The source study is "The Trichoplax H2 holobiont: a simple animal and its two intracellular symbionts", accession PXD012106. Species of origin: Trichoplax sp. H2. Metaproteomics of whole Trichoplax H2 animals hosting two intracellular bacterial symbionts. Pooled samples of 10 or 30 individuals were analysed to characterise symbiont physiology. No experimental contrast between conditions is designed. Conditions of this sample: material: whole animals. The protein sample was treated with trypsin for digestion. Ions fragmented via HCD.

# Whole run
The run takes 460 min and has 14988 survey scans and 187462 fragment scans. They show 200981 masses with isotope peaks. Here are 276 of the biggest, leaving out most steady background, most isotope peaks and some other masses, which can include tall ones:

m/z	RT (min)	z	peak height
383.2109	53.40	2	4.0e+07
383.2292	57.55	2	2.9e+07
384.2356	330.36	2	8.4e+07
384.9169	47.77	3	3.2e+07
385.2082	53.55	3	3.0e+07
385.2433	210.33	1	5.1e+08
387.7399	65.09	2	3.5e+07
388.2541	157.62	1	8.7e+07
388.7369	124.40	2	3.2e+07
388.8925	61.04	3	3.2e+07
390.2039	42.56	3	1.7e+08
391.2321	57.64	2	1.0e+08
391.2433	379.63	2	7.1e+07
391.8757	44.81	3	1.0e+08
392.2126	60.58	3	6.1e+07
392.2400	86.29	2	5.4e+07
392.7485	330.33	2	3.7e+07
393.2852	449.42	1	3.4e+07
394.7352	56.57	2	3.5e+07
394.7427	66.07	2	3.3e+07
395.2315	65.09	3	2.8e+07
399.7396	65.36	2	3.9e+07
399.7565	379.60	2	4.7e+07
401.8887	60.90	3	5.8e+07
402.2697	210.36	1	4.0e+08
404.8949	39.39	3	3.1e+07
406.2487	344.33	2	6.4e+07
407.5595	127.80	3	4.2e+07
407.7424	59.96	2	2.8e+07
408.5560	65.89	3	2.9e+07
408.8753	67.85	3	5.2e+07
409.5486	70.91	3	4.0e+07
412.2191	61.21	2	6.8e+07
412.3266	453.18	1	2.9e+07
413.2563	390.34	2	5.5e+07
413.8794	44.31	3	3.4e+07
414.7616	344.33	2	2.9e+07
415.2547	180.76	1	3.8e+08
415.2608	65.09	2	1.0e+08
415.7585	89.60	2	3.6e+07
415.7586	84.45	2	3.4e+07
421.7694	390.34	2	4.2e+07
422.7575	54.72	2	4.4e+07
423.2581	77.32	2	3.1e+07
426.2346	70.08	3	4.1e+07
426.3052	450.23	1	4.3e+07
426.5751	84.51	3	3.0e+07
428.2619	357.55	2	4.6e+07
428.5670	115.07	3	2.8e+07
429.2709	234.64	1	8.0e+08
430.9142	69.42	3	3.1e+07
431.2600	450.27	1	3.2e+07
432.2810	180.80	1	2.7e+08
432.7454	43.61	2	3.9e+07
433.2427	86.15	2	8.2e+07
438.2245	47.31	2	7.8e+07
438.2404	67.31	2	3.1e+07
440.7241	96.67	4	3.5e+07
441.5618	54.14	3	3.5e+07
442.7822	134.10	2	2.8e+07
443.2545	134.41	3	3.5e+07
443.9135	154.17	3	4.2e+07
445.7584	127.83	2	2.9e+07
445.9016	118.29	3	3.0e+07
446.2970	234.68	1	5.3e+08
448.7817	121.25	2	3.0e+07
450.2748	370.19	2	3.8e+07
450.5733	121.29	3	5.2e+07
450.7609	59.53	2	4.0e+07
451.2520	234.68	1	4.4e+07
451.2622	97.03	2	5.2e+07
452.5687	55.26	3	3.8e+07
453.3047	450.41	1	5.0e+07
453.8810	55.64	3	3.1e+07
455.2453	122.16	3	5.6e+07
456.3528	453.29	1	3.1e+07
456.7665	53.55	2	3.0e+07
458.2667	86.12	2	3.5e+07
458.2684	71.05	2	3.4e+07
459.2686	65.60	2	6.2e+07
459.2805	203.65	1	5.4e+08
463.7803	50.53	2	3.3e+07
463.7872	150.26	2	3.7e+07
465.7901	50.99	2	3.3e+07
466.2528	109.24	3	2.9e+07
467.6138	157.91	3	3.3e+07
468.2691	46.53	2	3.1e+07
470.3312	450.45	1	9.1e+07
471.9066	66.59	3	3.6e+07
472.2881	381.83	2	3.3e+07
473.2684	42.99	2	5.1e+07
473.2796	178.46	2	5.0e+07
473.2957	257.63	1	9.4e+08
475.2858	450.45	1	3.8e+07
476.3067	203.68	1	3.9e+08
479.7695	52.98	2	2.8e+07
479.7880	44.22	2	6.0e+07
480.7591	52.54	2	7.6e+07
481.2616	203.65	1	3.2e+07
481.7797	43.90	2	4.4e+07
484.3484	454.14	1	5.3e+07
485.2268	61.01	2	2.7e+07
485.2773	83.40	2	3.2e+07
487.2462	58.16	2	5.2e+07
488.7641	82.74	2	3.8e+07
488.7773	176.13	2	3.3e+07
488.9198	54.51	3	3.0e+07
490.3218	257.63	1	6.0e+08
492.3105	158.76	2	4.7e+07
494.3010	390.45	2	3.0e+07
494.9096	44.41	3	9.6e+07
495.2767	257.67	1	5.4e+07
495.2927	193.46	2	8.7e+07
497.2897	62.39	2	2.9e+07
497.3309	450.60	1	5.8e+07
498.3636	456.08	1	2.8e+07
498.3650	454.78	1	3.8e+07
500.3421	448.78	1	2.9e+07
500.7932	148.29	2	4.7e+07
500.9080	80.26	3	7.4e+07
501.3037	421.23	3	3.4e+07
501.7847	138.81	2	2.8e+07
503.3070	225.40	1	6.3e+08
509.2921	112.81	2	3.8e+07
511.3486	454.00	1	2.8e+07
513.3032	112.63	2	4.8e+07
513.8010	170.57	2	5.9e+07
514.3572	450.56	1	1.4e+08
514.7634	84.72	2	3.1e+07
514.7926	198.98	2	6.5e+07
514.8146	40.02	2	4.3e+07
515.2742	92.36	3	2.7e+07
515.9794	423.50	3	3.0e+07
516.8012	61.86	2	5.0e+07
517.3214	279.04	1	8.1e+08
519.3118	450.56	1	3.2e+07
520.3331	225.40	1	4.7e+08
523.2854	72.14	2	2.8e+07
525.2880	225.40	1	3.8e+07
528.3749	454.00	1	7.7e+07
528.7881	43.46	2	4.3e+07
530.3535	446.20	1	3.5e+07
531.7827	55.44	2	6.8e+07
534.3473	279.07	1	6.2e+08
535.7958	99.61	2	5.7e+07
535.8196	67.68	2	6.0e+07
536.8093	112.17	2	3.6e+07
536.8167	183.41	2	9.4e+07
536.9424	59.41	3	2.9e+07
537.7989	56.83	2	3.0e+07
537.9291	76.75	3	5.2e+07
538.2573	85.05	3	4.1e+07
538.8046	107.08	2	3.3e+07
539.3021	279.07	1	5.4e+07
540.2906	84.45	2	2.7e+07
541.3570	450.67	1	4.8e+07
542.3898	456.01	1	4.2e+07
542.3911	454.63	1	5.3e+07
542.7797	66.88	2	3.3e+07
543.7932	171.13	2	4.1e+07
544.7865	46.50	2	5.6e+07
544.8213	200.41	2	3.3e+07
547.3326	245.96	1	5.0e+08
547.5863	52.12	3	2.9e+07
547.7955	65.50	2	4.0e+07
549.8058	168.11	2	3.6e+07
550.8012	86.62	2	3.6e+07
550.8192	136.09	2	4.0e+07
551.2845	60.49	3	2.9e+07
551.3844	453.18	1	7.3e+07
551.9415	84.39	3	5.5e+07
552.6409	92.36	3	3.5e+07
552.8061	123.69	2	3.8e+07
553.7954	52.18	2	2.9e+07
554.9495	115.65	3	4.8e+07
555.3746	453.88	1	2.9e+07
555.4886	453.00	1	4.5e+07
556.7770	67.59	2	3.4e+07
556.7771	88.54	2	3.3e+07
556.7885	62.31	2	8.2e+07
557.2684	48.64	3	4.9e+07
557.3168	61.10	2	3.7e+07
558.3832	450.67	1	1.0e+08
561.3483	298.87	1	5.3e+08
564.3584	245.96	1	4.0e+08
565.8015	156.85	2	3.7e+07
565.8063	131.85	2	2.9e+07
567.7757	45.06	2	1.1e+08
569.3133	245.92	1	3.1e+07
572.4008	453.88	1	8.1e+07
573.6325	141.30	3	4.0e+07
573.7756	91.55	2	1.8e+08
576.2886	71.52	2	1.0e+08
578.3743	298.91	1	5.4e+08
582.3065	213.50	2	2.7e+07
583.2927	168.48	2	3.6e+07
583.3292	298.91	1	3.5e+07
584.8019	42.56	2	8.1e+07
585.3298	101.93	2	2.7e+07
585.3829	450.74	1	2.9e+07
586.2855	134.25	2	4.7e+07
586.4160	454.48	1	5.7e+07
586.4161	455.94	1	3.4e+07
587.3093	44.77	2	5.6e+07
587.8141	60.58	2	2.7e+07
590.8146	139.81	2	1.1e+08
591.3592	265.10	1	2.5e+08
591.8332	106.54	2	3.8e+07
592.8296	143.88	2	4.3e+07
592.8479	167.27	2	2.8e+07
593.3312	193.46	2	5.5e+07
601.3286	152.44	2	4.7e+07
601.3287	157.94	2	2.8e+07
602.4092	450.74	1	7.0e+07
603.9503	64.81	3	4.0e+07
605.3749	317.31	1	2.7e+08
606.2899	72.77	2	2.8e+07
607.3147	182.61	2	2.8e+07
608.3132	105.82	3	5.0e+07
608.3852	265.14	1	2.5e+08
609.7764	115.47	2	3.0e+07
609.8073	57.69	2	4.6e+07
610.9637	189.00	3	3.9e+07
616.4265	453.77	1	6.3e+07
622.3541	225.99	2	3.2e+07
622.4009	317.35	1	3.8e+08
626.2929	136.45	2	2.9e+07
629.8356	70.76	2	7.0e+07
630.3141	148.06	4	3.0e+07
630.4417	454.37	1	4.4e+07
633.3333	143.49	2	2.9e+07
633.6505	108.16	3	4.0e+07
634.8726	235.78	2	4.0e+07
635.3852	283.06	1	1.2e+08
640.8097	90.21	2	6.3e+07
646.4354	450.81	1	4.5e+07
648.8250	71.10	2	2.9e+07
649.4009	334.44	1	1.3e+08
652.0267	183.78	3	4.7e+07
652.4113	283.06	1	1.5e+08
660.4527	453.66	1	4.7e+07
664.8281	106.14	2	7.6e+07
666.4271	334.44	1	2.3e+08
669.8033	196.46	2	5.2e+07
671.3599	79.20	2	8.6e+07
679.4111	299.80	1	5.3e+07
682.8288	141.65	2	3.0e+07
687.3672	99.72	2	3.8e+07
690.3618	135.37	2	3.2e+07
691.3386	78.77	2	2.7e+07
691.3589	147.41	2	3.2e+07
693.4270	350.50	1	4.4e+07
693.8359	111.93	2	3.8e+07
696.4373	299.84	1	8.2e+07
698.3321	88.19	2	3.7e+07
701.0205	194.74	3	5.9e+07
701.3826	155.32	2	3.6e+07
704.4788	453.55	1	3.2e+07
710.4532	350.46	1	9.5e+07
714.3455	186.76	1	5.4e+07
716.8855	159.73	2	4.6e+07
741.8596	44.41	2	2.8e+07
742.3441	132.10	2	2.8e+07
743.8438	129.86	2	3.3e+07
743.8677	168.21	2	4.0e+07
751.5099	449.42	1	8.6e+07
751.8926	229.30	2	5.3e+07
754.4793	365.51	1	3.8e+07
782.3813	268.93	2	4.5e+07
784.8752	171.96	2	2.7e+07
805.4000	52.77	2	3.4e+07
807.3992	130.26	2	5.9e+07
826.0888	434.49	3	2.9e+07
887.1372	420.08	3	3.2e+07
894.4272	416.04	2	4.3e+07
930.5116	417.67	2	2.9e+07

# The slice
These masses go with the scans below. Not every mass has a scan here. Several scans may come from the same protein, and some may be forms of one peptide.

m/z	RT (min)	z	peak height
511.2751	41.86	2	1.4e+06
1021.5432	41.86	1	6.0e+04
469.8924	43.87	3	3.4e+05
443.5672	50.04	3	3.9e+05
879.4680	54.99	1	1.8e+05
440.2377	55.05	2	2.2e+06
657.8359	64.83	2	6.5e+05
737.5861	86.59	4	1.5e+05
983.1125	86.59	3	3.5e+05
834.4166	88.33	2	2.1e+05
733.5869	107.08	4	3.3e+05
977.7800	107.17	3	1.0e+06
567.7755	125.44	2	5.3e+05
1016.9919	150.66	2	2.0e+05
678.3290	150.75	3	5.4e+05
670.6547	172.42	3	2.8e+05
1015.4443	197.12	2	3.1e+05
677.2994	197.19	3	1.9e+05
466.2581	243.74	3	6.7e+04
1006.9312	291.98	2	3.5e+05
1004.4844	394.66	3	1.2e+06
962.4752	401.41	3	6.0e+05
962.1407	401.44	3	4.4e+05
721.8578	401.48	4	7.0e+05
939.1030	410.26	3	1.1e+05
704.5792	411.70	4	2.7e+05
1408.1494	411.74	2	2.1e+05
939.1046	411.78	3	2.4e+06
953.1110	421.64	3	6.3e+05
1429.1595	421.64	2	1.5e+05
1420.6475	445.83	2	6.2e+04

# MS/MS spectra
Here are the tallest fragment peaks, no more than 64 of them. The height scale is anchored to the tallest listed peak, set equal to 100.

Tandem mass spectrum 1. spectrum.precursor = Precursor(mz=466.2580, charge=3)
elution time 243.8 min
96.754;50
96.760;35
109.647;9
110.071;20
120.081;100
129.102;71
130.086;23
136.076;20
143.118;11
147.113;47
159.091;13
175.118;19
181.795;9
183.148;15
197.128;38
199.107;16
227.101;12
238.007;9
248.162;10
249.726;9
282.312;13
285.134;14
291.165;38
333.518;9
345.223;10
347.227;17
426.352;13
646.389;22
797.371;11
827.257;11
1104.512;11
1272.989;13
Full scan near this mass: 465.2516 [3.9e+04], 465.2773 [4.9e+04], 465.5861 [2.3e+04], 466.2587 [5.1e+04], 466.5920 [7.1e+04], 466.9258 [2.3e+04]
Leading candidate: unidentified

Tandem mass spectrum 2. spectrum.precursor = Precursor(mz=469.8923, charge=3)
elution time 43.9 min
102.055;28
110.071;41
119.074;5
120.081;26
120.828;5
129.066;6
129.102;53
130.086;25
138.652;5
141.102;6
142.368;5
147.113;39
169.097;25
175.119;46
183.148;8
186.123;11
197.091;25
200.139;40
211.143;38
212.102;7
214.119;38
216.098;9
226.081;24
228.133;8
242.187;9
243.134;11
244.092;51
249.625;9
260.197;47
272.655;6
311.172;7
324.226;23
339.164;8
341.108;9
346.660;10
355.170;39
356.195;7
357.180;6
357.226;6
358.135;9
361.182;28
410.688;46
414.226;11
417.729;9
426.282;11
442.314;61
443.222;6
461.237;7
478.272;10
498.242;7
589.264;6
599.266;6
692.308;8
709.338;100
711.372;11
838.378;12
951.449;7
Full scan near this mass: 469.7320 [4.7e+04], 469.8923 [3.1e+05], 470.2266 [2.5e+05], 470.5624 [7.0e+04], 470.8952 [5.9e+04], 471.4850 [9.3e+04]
Leading candidate: VNENIEPNHGER (near certain)
Protein: Uncharacterized protein (TRIADDRAFT_55312, B3RUJ6, Trichoplax adhaerens)
Matched peaks: 709.34 y6; 175.12 y1; 410.69 y7-H2O^2+; 110.07 imm(H); 355.17 y6^2+; 214.12 b2; 102.06 imm(E); 361.18 y3; 197.09 b2-NH3; 838.38 y7; 186.12 a2; 346.66 y6-NH3^2+; 249.63 y4^2+; 358.14 internal NEN; 692.31 y6-NH3; 951.45 y8; 498.24 y4; 589.26 y10-NH3^2+

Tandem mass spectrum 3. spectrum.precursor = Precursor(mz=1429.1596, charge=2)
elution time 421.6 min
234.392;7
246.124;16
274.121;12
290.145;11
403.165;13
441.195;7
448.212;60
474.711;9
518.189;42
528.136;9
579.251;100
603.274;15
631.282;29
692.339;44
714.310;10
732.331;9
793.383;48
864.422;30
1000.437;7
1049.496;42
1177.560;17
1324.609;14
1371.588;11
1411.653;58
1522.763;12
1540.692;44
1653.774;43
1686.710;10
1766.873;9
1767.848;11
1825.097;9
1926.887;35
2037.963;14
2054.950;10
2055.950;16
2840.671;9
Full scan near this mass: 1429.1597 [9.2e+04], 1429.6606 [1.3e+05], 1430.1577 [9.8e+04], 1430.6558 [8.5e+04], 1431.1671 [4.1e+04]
Leading candidate: C[Carbamidomethyl]LEDLTAQC[Carbamidomethyl]ILESFQNAATIMSADR (near certain)
Protein: Uncharacterized protein (TRIADDRAFT_24576, B3RTK8, Trichoplax adhaerens)
Matched peaks: 579.25 y5; 448.21 y4; 1411.65 y13; 793.38 y7; 1540.69 y14; 692.34 y6; 1653.77 y15; 1049.50 y10; 518.19 b4; 1926.89 y17; 864.42 y8; 631.28 b5; 1177.56 y11; 2055.95 y18 iso1; 246.12 a2; 603.27 a5; 2037.96 y18-NH3; 1324.61 y12; 403.17 b3; 274.12 b2; 290.15 y2; 2054.95 y18; 714.31 b6-H2O; 1766.87 y16; 732.33 b6

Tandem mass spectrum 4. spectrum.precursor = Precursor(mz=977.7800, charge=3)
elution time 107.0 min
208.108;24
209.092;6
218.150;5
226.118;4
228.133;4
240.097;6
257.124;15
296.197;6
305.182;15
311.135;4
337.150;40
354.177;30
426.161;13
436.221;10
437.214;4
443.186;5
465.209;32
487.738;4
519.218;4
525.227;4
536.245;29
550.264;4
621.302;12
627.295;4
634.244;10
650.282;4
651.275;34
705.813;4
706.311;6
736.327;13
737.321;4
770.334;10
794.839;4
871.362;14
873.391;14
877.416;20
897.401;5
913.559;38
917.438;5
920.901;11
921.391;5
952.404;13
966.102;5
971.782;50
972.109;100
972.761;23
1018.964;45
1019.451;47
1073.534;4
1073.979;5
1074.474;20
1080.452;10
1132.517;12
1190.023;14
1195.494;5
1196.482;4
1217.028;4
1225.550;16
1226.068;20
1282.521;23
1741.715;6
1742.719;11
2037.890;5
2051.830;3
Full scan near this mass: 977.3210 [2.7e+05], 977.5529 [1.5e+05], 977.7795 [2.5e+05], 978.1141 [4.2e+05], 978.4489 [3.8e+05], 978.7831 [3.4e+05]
Leading candidate: QPQQADVQPVVSDEKSDQTDDANMSAK (near certain)
Protein: Uncharacterized protein (TRIADDRAFT_24576, B3RTK8, Trichoplax adhaerens)
Matched peaks: 972.11 p-NH3^3+; 971.78 p-H2O^3+; 1018.96 y19^2+; 337.15 b3-NH3; 651.28 b6-NH3; 465.21 b4-NH3; 354.18 b3; 536.25 b5-NH3; 208.11 b2-H2O; 1282.52 y12; 1074.47 y20-NH3^2+; 877.42 b8-H2O; 1225.55 y23^2+; 257.12 internal QQ; 305.18 y3; 871.36 y16^2+; 1190.02 y22^2+; 952.40 y9; 736.33 y7; 621.30 y6; 1132.52 y21^2+; 920.90 y17^2+; 1742.72 y16 iso1; 436.22 y4; 1080.45 y10; 770.33 y14^2+; 209.09 b2-NH3; 706.31 y13^2+ iso1; 296.20 internal PVV; 1741.72 y16; 443.19 internal QQAD; 917.44 b17-H2O^2+; 1073.98 y20-H2O^2+; 1195.49 y11; 218.15 y2; 1073.53 b10-H2O; 228.13 internal VQ; 226.12 b2; 1217.03 y23-NH3^2+; 705.81 y13^2+; 650.28 b6-H2O; 627.30 internal PVVSDE; 550.26 y5

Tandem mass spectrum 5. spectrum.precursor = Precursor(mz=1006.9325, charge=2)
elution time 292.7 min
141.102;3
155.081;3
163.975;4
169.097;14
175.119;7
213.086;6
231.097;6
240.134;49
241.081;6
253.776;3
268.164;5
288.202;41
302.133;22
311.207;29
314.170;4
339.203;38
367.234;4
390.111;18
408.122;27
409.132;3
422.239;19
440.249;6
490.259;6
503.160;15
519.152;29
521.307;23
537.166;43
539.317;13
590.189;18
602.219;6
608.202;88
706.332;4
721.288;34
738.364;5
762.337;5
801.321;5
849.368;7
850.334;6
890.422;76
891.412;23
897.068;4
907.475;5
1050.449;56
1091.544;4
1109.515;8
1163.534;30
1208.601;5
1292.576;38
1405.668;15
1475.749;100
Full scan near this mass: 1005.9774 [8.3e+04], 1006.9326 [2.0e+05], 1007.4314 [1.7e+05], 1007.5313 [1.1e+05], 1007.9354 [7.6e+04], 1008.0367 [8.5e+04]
Leading candidate: C[Pyro-carbamidomethyl]YTEAIELC[Carbamidomethyl]PSSESDIR (likely)
Protein: Uncharacterized protein (TRIADDRAFT_24576, B3RTK8, Trichoplax adhaerens), if the peptide is right
Matched peaks: 608.20 b5; 890.42 y8; 1050.45 y9; 537.17 b4; 288.20 y2; 1292.58 y11; 721.29 b6; 1163.53 y10; 519.15 b4-H2O; 408.12 b3; 302.13 internal TEA; 590.19 b5-H2O; 390.11 b3-H2O; 1405.67 y12; 175.12 y1; 231.10 internal TE; 850.33 b7; 490.26 y4; 213.09 internal TE-H2O; 706.33 y6; 314.17 internal EAI

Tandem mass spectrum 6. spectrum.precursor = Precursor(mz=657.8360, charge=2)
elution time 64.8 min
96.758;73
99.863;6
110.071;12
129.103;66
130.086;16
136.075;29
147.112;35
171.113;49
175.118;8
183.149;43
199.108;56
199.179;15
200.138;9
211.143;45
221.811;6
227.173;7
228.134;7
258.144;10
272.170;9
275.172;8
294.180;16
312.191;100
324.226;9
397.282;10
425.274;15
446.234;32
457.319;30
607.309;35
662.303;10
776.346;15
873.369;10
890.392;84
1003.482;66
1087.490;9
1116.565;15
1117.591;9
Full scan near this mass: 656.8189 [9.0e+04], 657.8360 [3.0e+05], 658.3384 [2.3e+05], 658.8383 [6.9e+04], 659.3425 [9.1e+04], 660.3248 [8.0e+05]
Leading candidate: TPLLNNSEGNQK (near certain)
Protein: Uncharacterized protein (TRIADDRAFT_55312, B3RUJ6, Trichoplax adhaerens)
Matched peaks: 312.19 b3; 890.39 y8; 129.10 y1-H2O; 1003.48 y9; 199.11 b2; 171.11 a2; 211.14 internal PL; 183.15 internal PL-CO; 147.11 y1; 607.31 y11^2+; 446.23 y4; 294.18 b3-H2O; 130.09 y1-NH3; 776.35 y7; 199.18 internal LL-CO; 1116.57 y10; 425.27 b4; 662.30 y6; 258.14 y2-NH3; 397.28 a4; 873.37 y8-NH3; 200.14 internal LN-CO; 324.23 internal PLL; 275.17 y2; 227.17 internal LL; 228.13 internal LN

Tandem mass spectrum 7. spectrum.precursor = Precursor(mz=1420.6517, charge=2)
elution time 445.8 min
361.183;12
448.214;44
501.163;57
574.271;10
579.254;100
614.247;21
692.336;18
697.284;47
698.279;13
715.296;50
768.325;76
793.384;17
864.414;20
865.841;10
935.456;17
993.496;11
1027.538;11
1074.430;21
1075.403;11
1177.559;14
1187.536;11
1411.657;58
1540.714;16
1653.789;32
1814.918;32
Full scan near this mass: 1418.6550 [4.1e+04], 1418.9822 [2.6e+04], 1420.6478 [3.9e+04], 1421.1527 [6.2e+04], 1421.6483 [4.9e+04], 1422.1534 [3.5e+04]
Against scan 3, this peptide measures about 17.02 Da lighter. Shared peaks include that scan's y5, y6, y7, y8, y11, y13, y14 and y15. Shifted by that mass: that scan's b4 to 501.16.
Leading candidate: C[Pyro-carbamidomethyl]LEDLTAQC[Carbamidomethyl]ILESFQNAATIMSADR (likely)
Protein: Uncharacterized protein (TRIADDRAFT_24576, B3RTK8, Trichoplax adhaerens), if the peptide is right
Matched peaks: 579.25 y5; 768.33 b7-H2O; 1411.66 y13; 501.16 b4; 715.30 b6; 697.28 b6-H2O; 448.21 y4; 1653.79 y15; 1074.43 b9; 614.25 b5; 864.41 y8; 692.34 y6; 793.38 y7; 935.46 y9; 1540.71 y14; 1177.56 y11; 361.18 y3

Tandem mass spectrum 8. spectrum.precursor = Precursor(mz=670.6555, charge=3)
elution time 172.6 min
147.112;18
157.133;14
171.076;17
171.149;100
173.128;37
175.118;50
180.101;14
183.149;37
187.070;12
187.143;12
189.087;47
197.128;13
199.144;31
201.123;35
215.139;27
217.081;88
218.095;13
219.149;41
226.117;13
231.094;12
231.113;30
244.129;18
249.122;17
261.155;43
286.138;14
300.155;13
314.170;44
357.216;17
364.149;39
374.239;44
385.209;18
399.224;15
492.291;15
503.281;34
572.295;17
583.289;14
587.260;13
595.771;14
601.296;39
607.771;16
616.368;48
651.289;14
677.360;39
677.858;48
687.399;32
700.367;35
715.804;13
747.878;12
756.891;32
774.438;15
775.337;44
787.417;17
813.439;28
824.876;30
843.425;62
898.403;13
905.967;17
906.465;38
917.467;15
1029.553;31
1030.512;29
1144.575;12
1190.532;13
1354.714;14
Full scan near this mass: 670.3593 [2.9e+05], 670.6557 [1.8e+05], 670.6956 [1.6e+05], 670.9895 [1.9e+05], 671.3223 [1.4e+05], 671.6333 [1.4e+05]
Leading candidate: EFDKVVEDC[Carbamidomethyl]NSALELNK (very likely)
Protein: Uncharacterized protein (TRIADDRAFT_24576, B3RTK8, Trichoplax adhaerens)
Matched peaks: 616.37 y5; 374.24 y3; 314.17 internal ALE; 261.16 y2; 364.15 a3; 601.30 b5-H2O; 700.37 b6-H2O; 503.28 y4; 687.40 y6; 244.13 y2-NH3; 147.11 y1; 249.12 a2; 357.22 y3-NH3; 774.44 y7

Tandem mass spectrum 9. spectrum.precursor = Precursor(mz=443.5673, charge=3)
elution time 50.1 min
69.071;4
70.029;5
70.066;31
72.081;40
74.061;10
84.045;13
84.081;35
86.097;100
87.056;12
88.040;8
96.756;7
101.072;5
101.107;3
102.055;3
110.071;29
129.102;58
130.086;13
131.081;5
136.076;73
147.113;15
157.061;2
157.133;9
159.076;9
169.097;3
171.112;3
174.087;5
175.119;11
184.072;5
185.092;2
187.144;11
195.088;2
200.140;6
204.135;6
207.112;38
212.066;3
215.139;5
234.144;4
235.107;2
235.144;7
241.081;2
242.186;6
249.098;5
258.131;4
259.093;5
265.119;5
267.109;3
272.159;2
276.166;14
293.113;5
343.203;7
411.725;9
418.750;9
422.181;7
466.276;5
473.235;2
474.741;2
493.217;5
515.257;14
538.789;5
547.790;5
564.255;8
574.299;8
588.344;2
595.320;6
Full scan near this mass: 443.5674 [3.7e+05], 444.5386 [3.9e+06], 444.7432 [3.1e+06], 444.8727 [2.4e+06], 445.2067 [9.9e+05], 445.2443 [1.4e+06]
Leading candidate: AYEELKEYRK (very likely)
Protein: Uncharacterized protein (TRIADDRAFT_24576, B3RTK8, Trichoplax adhaerens)
Matched peaks: 86.10 imm(L/I); 136.08 imm(Y); 129.10 y1-H2O; 207.11 a2; 84.08 imm(K-NH3); 147.11 y1; 130.09 y1-NH3; 84.05 imm(E-H2O); 74.06 y1^2+; 418.75 y6^2+; 595.32 y4; 466.28 y3; 547.79 y8^2+; 538.79 y8-H2O^2+; 101.11 imm(K); 102.06 imm(E); 235.11 b2

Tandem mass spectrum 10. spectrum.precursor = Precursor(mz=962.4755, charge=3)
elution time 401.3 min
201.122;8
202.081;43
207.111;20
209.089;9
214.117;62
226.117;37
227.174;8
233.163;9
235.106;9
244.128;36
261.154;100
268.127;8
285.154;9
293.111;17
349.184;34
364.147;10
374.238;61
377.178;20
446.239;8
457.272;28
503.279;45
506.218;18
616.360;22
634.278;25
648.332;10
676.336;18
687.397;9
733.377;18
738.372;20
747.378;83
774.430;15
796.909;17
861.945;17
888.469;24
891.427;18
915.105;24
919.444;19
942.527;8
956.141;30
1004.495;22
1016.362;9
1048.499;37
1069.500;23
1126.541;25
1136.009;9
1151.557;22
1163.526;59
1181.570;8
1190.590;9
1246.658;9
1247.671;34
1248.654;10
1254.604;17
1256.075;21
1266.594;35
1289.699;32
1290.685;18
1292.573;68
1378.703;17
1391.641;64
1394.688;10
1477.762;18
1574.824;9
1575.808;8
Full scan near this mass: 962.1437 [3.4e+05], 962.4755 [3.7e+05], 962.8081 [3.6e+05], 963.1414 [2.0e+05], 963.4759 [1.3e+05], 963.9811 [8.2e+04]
Leading candidate: AAAYEQLKEFDKVVEDC[Carbamidomethyl]NSALELNK selected as M+1 (near certain)
Protein: Uncharacterized protein (TRIADDRAFT_24576, B3RTK8, Trichoplax adhaerens)
Matched peaks: 261.15 y2; 747.38 b13^2+; 1292.57 y11; 1391.64 y12; 214.12 b3; 374.24 y3; 1163.53 y10; 503.28 y4; 202.08 internal NS; 1048.50 y9; 244.13 y2-NH3; 1266.59 b11; 349.18 a4; 634.28 b6; 888.47 y8; 616.36 y5; 1151.56 b10; 1004.50 b9; 1256.08 b22^2+; 377.18 b4; 738.37 b13-H2O^2+; 207.11 internal AY-CO; 506.22 b5; 1254.60 y21^2+; 796.91 b14^2+; 293.11 internal YE; 774.43 y7; 364.15 internal AYE; 1394.69 b12; 235.11 internal AY; 1574.82 b14-H2O; 687.40 y6; 1575.81 b14-NH3; 1181.57 y20-NH3^2+

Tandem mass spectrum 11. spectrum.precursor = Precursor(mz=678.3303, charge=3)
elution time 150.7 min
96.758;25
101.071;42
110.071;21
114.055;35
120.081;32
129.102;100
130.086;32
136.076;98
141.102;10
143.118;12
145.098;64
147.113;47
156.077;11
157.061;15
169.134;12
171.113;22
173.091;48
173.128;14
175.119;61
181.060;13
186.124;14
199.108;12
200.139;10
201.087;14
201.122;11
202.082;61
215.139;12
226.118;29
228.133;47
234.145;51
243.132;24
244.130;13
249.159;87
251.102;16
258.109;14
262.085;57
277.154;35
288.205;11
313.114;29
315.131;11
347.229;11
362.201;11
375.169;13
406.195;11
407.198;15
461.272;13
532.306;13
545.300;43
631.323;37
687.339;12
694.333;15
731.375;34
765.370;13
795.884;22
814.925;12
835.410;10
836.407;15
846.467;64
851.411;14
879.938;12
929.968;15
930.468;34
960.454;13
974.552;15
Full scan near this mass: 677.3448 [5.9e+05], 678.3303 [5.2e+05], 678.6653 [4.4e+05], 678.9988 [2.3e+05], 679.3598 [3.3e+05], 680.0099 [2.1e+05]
Leading candidate: [Acetyl]-ASNQESLGDDKGGSLANLSK (near certain)
Protein: Uncharacterized protein (TRIADDRAFT_24576, B3RTK8, Trichoplax adhaerens)
Matched peaks: 129.10 y1-H2O; 846.47 y9; 202.08 internal GGS; 234.15 y2; 173.09 a2; 147.11 y1; 545.30 y11^2+; 101.07 imm(Q); 631.32 y13^2+; 114.06 b1; 731.38 y15^2+; 130.09 y1-NH3; 851.41 y17-NH3^2+; 201.09 b2; 461.27 y4; 532.31 y5; 315.13 b3; 347.23 y3

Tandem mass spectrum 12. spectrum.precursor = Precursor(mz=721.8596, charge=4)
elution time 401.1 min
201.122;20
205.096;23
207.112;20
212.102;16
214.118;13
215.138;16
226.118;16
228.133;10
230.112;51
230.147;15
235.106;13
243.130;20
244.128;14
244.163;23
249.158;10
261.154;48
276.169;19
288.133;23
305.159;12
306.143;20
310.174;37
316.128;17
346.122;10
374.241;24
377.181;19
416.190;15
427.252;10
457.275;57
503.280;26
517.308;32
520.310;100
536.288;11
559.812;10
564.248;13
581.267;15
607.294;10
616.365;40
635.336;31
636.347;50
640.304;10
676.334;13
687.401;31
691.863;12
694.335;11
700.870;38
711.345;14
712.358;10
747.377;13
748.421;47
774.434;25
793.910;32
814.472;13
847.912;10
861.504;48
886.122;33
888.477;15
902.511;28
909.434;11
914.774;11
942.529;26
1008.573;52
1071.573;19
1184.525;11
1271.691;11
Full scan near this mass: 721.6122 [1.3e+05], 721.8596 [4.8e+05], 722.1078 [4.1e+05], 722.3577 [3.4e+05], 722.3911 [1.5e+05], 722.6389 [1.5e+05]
Compared with scan 8, the neutral mass is about 874.46 Da heavier. The peaks in common include scan 8's y2, y3, y4, y5, y6 and y7.
Leading candidate: AAAYEQLKEFDKVVEDC[Carbamidomethyl]NSALELNK (very likely)
Protein: Uncharacterized protein (TRIADDRAFT_24576, B3RTK8, Trichoplax adhaerens)
Matched peaks: 261.15 y2; 616.37 y5; 687.40 y6; 503.28 y4; 774.43 y7; 374.24 y3; 377.18 b4; 888.48 y8; 244.13 y2-NH3; 214.12 b3; 914.77 y23^3+
Likely also present: FKYSNAQTEDLWESLEGATQKPVNK (4+, m/z 721.61): 276.17 b2; 457.28 y4; 640.30 b5; 711.35 b6; 814.47 y7; 942.53 y9; 1071.57 y10; 1184.53 b10; 1271.69 y12

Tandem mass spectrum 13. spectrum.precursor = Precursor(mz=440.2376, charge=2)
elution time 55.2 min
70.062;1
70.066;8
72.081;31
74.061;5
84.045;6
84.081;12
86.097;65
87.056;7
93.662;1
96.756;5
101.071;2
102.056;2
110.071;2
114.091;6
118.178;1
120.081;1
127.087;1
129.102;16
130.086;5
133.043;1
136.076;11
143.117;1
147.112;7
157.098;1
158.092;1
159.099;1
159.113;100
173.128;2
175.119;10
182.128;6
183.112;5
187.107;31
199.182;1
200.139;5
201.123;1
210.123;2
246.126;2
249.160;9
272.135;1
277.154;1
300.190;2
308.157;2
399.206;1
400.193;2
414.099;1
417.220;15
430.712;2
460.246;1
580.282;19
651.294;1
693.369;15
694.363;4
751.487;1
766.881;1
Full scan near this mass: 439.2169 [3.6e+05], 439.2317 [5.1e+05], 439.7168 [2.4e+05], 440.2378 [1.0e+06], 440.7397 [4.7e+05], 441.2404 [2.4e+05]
Leading candidate: SVLYQNR (very likely)
Protein: Uncharacterized protein (TRIADDRAFT_24576, B3RTK8, Trichoplax adhaerens)
Matched peaks: 159.11 a2; 86.10 imm(L/I); 187.11 b2; 72.08 imm(V); 580.28 y4; 417.22 y3; 693.37 y5; 136.08 imm(Y); 175.12 y1; 249.16 internal LY-CO; 87.06 imm(N); 84.05 imm(Q-NH3); 101.07 imm(Q); 400.19 y3-NH3; 300.19 b3; 277.15 internal LY; 272.14 y2-NH3; 399.21 y3-H2O; 158.09 y1-NH3

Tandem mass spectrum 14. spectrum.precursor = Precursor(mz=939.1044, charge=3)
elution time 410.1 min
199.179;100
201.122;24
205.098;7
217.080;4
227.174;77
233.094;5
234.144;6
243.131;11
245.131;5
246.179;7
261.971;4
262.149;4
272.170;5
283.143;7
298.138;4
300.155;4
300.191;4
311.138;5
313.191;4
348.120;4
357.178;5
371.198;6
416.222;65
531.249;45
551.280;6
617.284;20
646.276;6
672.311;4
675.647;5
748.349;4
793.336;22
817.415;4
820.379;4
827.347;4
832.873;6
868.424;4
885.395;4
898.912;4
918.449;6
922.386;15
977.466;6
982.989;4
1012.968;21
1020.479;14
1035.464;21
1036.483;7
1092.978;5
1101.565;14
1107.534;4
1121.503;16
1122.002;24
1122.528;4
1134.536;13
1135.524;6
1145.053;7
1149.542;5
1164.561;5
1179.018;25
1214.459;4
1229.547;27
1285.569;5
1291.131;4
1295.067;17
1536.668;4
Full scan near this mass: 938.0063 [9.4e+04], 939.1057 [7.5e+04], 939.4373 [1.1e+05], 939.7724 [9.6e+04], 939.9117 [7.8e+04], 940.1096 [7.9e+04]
Leading candidate: LLMTDSDSALEDFDKVLEFDDGSPR (near certain)
Protein: Uncharacterized protein (TRIADDRAFT_24576, B3RTK8, Trichoplax adhaerens)
Matched peaks: 199.18 a2; 227.17 b2; 416.22 y4; 531.25 y5; 1229.55 y22^2+; 1179.02 y21^2+; 1122.00 y20^2+ iso1; 793.34 y7; 1035.46 y9; 1295.07 y23^2+; 1121.50 y20^2+; 922.39 y8; 1020.48 y18^2+; 1134.54 y10; 243.13 internal LE; 205.10 internal MT-CO; 646.28 y6; 832.87 b15-NH3^2+; 233.09 internal MT; 272.17 y2; 245.13 internal LM; 348.12 internal MTD; 820.38 y14^2+; 217.08 internal TD

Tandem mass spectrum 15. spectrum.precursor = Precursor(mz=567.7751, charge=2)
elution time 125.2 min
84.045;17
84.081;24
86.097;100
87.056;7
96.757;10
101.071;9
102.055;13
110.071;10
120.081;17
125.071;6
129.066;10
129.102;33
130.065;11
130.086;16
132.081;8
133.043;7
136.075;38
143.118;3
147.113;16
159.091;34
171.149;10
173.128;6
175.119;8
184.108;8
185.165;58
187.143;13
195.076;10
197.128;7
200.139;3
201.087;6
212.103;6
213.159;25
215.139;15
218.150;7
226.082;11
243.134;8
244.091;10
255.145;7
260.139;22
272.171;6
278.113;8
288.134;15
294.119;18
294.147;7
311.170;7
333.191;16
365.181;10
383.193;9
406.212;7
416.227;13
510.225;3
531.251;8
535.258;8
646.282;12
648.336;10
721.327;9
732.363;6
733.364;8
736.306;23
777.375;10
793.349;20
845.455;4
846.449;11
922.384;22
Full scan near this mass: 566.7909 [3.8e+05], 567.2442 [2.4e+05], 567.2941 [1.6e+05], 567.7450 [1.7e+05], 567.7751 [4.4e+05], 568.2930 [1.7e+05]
Compared with scan 14, the neutral mass is about 1680.76 Da lighter. Recurring here: scan 14's y2, y4, y5, y6, y7 and y8.
Leading candidate: VLEFDDGSPR (near certain)
Protein: Uncharacterized protein (TRIADDRAFT_24576, B3RTK8, Trichoplax adhaerens)
Matched peaks: 86.10 imm(L/I); 185.17 a2; 213.16 b2; 922.38 y8; 793.35 y7; 84.05 imm(E-H2O); 120.08 imm(F); 102.06 imm(E); 416.23 y4; 646.28 y6; 175.12 y1; 531.25 y5; 255.15 y2-NH3; 272.17 y2

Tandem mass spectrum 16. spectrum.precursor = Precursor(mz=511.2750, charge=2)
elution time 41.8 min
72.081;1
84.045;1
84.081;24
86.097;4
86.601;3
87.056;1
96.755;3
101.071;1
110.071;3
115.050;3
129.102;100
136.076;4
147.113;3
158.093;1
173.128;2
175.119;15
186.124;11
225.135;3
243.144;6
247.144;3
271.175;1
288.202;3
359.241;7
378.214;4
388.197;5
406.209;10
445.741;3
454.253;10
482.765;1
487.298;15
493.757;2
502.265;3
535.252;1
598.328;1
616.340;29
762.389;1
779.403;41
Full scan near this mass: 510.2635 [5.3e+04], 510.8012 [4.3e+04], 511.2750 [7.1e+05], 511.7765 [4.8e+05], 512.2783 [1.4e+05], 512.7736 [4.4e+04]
Leading candidate: GGKYEQAIR (near certain)
Protein: Uncharacterized protein (TRIADDRAFT_24576, B3RTK8, Trichoplax adhaerens)
Matched peaks: 779.40 y6; 616.34 y5; 84.08 imm(K-NH3); 175.12 y1; 487.30 y4; 186.12 internal GK; 406.21 b4; 454.25 y7^2+; 359.24 y3; 243.14 b3; 388.20 b4-H2O; 86.10 imm(L/I); 136.08 imm(Y); 378.21 a4; 502.27 p-H2O^2+; 445.74 y7-NH3^2+; 225.14 b3-H2O; 288.20 y2; 115.05 b2; 158.09 y1-NH3; 87.06 a2; 598.33 y5-H2O; 101.07 imm(Q); 482.77 y8^2+; 535.25 b5; 271.18 y2-NH3; 84.05 imm(E-H2O)

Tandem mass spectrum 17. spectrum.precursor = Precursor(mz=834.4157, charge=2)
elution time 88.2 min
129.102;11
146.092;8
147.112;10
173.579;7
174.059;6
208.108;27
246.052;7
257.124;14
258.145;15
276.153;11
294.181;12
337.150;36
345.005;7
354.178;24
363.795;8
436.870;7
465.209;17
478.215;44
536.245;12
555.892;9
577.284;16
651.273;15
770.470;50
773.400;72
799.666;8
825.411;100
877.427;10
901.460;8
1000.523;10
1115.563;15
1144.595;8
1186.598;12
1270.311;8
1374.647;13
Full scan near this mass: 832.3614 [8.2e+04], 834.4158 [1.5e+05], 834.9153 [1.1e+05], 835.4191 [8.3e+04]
Leading candidate: QPQQADVQPVVSDEK (near certain)
Protein: Uncharacterized protein (TRIADDRAFT_24576, B3RTK8, Trichoplax adhaerens)
Matched peaks: 825.41 p-H2O^2+; 773.40 y7; 478.22 y4; 337.15 b3-NH3; 208.11 b2-H2O; 354.18 b3; 465.21 b4-NH3; 577.28 y5; 1115.56 y10; 258.15 y2-H2O; 651.27 b6-NH3; 257.12 internal QQ; 1374.65 b13-H2O; 536.25 b5-NH3; 1186.60 y11; 276.15 y2; 129.10 y1-H2O; 1000.52 y9; 147.11 y1; 877.43 b8-H2O; 901.46 y8

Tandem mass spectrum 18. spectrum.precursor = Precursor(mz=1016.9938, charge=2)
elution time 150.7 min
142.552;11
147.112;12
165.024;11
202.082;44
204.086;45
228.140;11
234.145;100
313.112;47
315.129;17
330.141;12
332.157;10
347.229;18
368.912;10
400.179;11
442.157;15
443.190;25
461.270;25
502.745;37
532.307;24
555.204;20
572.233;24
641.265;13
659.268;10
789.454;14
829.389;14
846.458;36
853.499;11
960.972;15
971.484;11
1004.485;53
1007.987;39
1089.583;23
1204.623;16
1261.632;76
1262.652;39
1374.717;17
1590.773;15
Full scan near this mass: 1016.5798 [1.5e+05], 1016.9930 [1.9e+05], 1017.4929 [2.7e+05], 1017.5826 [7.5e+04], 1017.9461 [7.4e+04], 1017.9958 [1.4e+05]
The same neutral mass as scan 11, at another charge and at about the same time. Shared peaks include that scan's b3, y1, y2, y3, y4, y5 and y9.
Leading candidate: [Acetyl]-ASNQESLGDDKGGSLANLSK (near certain)
Protein: Uncharacterized protein (TRIADDRAFT_24576, B3RTK8, Trichoplax adhaerens)
Matched peaks: 234.15 y2; 1261.63 y13; 202.08 internal SN; 1007.99 p-H2O^2+; 846.46 y9; 443.19 b4; 461.27 y4; 532.31 y5; 572.23 b5; 1089.58 y11; 555.20 b5-NH3; 347.23 y3; 315.13 b3; 1374.72 y14; 1204.62 y12; 1590.77 y16; 789.45 y8; 641.27 b6-H2O; 330.14 internal SNQ; 147.11 y1; 659.27 b6

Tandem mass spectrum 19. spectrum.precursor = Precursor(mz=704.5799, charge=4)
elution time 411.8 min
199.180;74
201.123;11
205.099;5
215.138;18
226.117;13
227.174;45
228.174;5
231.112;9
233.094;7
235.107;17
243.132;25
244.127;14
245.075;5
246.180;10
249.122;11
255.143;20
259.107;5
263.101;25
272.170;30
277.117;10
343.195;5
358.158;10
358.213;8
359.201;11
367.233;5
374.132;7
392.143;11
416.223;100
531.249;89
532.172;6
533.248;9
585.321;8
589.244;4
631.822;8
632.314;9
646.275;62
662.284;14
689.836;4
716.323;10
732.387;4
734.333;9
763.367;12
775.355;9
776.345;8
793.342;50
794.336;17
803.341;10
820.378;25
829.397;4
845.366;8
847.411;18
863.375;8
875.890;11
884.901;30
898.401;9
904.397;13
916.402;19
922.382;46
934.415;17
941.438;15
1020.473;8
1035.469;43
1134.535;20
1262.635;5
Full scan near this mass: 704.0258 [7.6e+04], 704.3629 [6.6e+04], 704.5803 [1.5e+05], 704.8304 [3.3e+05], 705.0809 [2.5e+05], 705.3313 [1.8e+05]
Same neutral mass as scan 14, at another charge, but 2 min later. Recurring here: that scan's y5, y6, y7, y8, y9, y10, y14^2+ and y18^2+.
Leading candidate: LLMTDSDSALEDFDKVLEFDDGSPR (near certain)
Protein: Uncharacterized protein (TRIADDRAFT_24576, B3RTK8, Trichoplax adhaerens)
Matched peaks: 416.22 y4; 531.25 y5; 199.18 a2; 646.28 y6; 793.34 y7; 922.38 y8; 227.17 b2; 1035.47 y9; 272.17 y2; 884.90 y15^2+; 243.13 internal LE; 820.38 y14^2+; 263.10 internal DF; 255.14 y2-NH3; 1134.54 y10; 916.40 b9-H2O; 215.14 internal LE-CO; 934.42 b9; 235.11 internal DF-CO; 941.44 y16^2+; 244.13 internal DK; 359.20 y3; 392.14 internal EDF; 249.12 internal EF-CO; 875.89 y15-H2O^2+; 358.16 internal LED; 277.12 internal EF; 776.35 b7; 1020.47 y18^2+; 845.37 b8-H2O; 631.82 y11^2+; 358.21 b3; 863.38 b8; 233.09 internal MT; 374.13 internal EDF-H2O; 205.10 internal MT-CO; 343.20 internal DKV; 245.08 internal ED; 1262.64 y11; 259.11 internal EF-H2O

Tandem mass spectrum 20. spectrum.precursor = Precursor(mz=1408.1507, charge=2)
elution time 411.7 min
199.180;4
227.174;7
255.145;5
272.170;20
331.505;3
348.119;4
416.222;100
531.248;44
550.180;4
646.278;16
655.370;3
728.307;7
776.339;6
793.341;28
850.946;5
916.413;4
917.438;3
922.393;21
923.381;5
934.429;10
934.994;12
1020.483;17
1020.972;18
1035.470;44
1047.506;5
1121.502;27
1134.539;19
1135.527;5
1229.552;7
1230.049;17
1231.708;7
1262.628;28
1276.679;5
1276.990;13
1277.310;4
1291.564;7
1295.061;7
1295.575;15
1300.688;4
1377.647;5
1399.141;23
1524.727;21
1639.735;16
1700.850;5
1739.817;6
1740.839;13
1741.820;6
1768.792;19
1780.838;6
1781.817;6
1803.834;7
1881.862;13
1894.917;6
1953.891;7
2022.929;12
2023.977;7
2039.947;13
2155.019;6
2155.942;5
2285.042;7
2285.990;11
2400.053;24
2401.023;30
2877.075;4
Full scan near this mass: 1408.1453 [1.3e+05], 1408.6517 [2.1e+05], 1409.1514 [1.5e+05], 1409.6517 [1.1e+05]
Same neutral mass as scan 19, in a different charge state and at about the same time. Shared peaks include scan 19's y5, y6, y7, y8, y9, y10, y11 and y18^2+.
Leading candidate: LLMTDSDSALEDFDKVLEFDDGSPR (near certain)
Protein: Uncharacterized protein (TRIADDRAFT_24576, B3RTK8, Trichoplax adhaerens)
Matched peaks: 416.22 y4; 531.25 y5; 1035.47 y9; 1262.63 y11; 793.34 y7; 1121.50 y20^2+; 2400.05 b21; 1399.14 p-H2O^2+; 922.39 y8; 1524.73 y13; 272.17 y2; 1134.54 y10; 1768.79 y15; 1020.48 y18^2+; 1230.05 y22^2+ iso1; 646.28 y6; 1639.74 y14; 2039.95 y18; 1881.86 y16; 2022.93 b18; 934.43 b9; 1229.55 y22^2+; 2285.04 b20; 1295.06 y23^2+; 227.17 b2; 1291.56 b12; 1780.84 b16; 776.34 b7; 1377.65 y12; 1047.51 b10; 255.15 y2-NH3; 199.18 a2; 916.41 b9-H2O; 348.12 internal MTD

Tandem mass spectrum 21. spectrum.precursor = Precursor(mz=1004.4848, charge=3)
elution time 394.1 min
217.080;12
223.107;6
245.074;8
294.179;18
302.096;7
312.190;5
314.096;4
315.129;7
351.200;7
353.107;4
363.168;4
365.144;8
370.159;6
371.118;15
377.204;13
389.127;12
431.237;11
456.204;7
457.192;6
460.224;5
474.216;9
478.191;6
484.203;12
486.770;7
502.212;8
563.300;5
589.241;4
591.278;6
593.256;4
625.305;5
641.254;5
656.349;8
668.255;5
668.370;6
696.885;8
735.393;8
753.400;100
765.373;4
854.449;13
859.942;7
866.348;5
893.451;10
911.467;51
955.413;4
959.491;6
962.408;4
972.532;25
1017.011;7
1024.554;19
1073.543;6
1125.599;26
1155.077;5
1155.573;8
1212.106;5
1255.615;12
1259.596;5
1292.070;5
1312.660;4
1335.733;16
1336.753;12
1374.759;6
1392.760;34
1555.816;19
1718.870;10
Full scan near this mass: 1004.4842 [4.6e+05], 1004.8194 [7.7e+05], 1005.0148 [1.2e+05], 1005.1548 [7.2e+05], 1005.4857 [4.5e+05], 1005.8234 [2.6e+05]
Leading candidate: GDESLSNYLDAQYYGPITIGTPPQHFK (likely)
Matched peaks: 753.40 y6; 911.47 y8; 1392.76 y13; 1125.60 y10; 1555.82 y14; 1024.55 y9; 294.18 y2; 1335.73 y12; 371.12 b4-H2O; 377.20 y6^2+; 854.45 y7; 389.13 b4; 484.20 b5-H2O; 217.08 internal ES; 1255.62 y22^2+; 431.24 y3; 893.45 y8-H2O; 1718.87 y15; 474.22 a5; 245.07 internal DE; 365.14 internal SNY; 502.21 b5; 1155.57 y20^2+ iso1; 696.89 y13^2+; 656.35 y5; 859.94 y15^2+; 315.13 internal DAQ; 302.10 b3; 1017.01 y18^2+; 1073.54 y19^2+; 959.49 y17^2+; 1374.76 y13-H2O; 668.37 y12^2+; 478.19 internal DAQY; 312.19 internal PIT; 866.35 b8; 1212.11 y21^2+; 1155.08 y20^2+; 563.30 y10^2+; 460.22 internal PPQH; 589.24 b6; 962.41 b9-NH3

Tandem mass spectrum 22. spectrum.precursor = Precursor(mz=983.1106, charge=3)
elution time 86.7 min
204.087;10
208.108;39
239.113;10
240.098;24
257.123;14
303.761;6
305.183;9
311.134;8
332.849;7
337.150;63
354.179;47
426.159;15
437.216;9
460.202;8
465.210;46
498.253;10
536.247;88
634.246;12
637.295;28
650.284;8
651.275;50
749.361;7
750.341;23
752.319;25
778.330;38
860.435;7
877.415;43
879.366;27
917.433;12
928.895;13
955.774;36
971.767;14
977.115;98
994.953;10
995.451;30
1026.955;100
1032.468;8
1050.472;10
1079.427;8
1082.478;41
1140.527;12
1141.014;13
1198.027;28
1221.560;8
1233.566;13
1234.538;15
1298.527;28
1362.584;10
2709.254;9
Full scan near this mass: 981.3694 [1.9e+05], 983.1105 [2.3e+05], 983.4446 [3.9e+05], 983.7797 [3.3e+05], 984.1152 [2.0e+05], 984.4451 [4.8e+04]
Compared with scan 4, this peptide measures about 15.99 Da heavier. The peaks in common include scan 4's b3 and y3. Shifted by that mass, divided by the ion's charge: that scan's y6 to 637.30, y7 to 752.32, y12 to 1298.53, y14^2+ to 778.33, y16^2+ to 879.37.
Leading candidate: QPQQADVQPVVSDEKSDQTDDANM[Oxidation]SAK (very likely)
Protein: Uncharacterized protein (TRIADDRAFT_24576, B3RTK8, Trichoplax adhaerens)
Matched peaks: 1026.96 y19^2+; 977.12 p-H2O^3+; 536.25 b5-NH3; 337.15 b3-NH3; 651.28 b6-NH3; 354.18 b3; 465.21 b4-NH3; 877.42 b8-H2O; 1082.48 y20-NH3^2+; 208.11 b2-H2O; 778.33 y14^2+; 1198.03 y22^2+; 637.30 y6; 1298.53 y12; 879.37 y16^2+; 752.32 y7; 750.34 b7-NH3; 257.12 internal QQ; 928.90 y17^2+; 1233.57 y23^2+; 917.43 b17-H2O^2+; 1140.53 y21^2+; 994.95 y19-CH4SO^2+; 498.25 internal PVVSD; 305.18 y3; 650.28 b6-H2O; 460.20 internal SDEK; 1032.47 b19-NH3^2+; 1079.43 y10-NH3; 749.36 b7-H2O

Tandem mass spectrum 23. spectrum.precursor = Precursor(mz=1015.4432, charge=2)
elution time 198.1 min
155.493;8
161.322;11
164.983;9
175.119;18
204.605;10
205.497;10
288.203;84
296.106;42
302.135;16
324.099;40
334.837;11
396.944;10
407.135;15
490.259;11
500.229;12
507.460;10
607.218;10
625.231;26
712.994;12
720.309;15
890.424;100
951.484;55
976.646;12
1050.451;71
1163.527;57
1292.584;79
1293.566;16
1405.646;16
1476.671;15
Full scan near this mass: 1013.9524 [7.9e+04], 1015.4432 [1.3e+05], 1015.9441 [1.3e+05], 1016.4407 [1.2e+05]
Leading candidate: C[Carbamidomethyl]YTEAIELC[Carbamidomethyl]PSSESDIR (near certain)
Protein: Uncharacterized protein (TRIADDRAFT_24576, B3RTK8, Trichoplax adhaerens)
Matched peaks: 890.42 y8; 288.20 y2; 1292.58 y11; 1050.45 y9; 1163.53 y10; 296.11 a2; 324.10 b2; 625.23 b5; 175.12 y1; 302.14 internal TEA; 1405.65 y12; 1476.67 y13; 720.31 b6-H2O; 407.14 b3-H2O; 490.26 y4; 607.22 b5-H2O

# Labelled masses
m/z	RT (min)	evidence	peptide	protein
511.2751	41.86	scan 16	GGKYEQAIR	Uncharacterized protein (B3RTK8)
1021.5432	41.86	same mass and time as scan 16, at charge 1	GGKYEQAIR	Uncharacterized protein (B3RTK8)
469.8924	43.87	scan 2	VNENIEPNHGER	Uncharacterized protein (B3RUJ6)
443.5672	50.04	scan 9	AYEELKEYRK	Uncharacterized protein (B3RTK8)
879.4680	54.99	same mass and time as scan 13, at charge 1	SVLYQNR	Uncharacterized protein (B3RTK8)
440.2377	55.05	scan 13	SVLYQNR	Uncharacterized protein (B3RTK8)
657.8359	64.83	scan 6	TPLLNNSEGNQK	Uncharacterized protein (B3RUJ6)
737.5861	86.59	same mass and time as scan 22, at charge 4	QPQQADVQPVVSDEKSDQTDDANM[Oxidation]SAK	Uncharacterized protein (B3RTK8)
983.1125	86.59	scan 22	QPQQADVQPVVSDEKSDQTDDANM[Oxidation]SAK	Uncharacterized protein (B3RTK8)
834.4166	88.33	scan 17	QPQQADVQPVVSDEK	Uncharacterized protein (B3RTK8)
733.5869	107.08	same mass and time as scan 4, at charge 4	QPQQADVQPVVSDEKSDQTDDANMSAK	Uncharacterized protein (B3RTK8)
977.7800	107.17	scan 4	QPQQADVQPVVSDEKSDQTDDANMSAK	Uncharacterized protein (B3RTK8)
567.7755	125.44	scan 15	VLEFDDGSPR	Uncharacterized protein (B3RTK8)
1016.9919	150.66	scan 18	[Acetyl]-ASNQESLGDDKGGSLANLSK	Uncharacterized protein (B3RTK8)
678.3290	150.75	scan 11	[Acetyl]-ASNQESLGDDKGGSLANLSK	Uncharacterized protein (B3RTK8)
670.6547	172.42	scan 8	EFDKVVEDC[Carbamidomethyl]NSALELNK	Uncharacterized protein (B3RTK8)
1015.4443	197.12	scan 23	C[Carbamidomethyl]YTEAIELC[Carbamidomethyl]PSSESDIR	Uncharacterized protein (B3RTK8)
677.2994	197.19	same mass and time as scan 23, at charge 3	C[Carbamidomethyl]YTEAIELC[Carbamidomethyl]PSSESDIR	Uncharacterized protein (B3RTK8)
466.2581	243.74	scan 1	unknown	-
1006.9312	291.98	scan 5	C[Pyro-carbamidomethyl]YTEAIELC[Carbamidomethyl]PSSESDIR (uncertain)	Uncharacterized protein (B3RTK8), if the peptide is right
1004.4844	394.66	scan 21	GDESLSNYLDAQYYGPITIGTPPQHFK (uncertain)	-
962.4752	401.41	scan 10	AAAYEQLKEFDKVVEDC[Carbamidomethyl]NSALELNK selected as M+1	Uncharacterized protein (B3RTK8)
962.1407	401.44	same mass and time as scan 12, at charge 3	AAAYEQLKEFDKVVEDC[Carbamidomethyl]NSALELNK	Uncharacterized protein (B3RTK8)
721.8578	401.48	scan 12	AAAYEQLKEFDKVVEDC[Carbamidomethyl]NSALELNK	Uncharacterized protein (B3RTK8)
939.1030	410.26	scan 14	LLMTDSDSALEDFDKVLEFDDGSPR	Uncharacterized protein (B3RTK8)
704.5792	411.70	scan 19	LLMTDSDSALEDFDKVLEFDDGSPR	Uncharacterized protein (B3RTK8)
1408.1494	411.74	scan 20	LLMTDSDSALEDFDKVLEFDDGSPR	Uncharacterized protein (B3RTK8)
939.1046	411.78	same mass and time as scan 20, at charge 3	LLMTDSDSALEDFDKVLEFDDGSPR	Uncharacterized protein (B3RTK8)
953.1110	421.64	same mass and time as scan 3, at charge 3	C[Carbamidomethyl]LEDLTAQC[Carbamidomethyl]ILESFQNAATIMSADR	Uncharacterized protein (B3RTK8)
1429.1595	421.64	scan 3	C[Carbamidomethyl]LEDLTAQC[Carbamidomethyl]ILESFQNAATIMSADR	Uncharacterized protein (B3RTK8)
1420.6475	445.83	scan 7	C[Pyro-carbamidomethyl]LEDLTAQC[Carbamidomethyl]ILESFQNAATIMSADR (uncertain)	Uncharacterized protein (B3RTK8), if the peptide is right

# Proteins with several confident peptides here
- Scans 2 and 6: 2 peptides of Uncharacterized protein (TRIADDRAFT_55312, B3RUJ6, Trichoplax adhaerens). These scans cover residues 532-555 of its 568 residues.
- Scans 3, 4, 8, 9, 10, 11, 12, 13, 14, 15, 16, 17, 18, 19, 20, 22 and 23: 12 peptides of Uncharacterized protein (TRIADDRAFT_24576, B3RTK8, Trichoplax adhaerens). These scans cover residues 2-21, 52-78, 94-151, 163-197 and 298-322 of its 567 residues. Scans 5 and 7 may belong here too.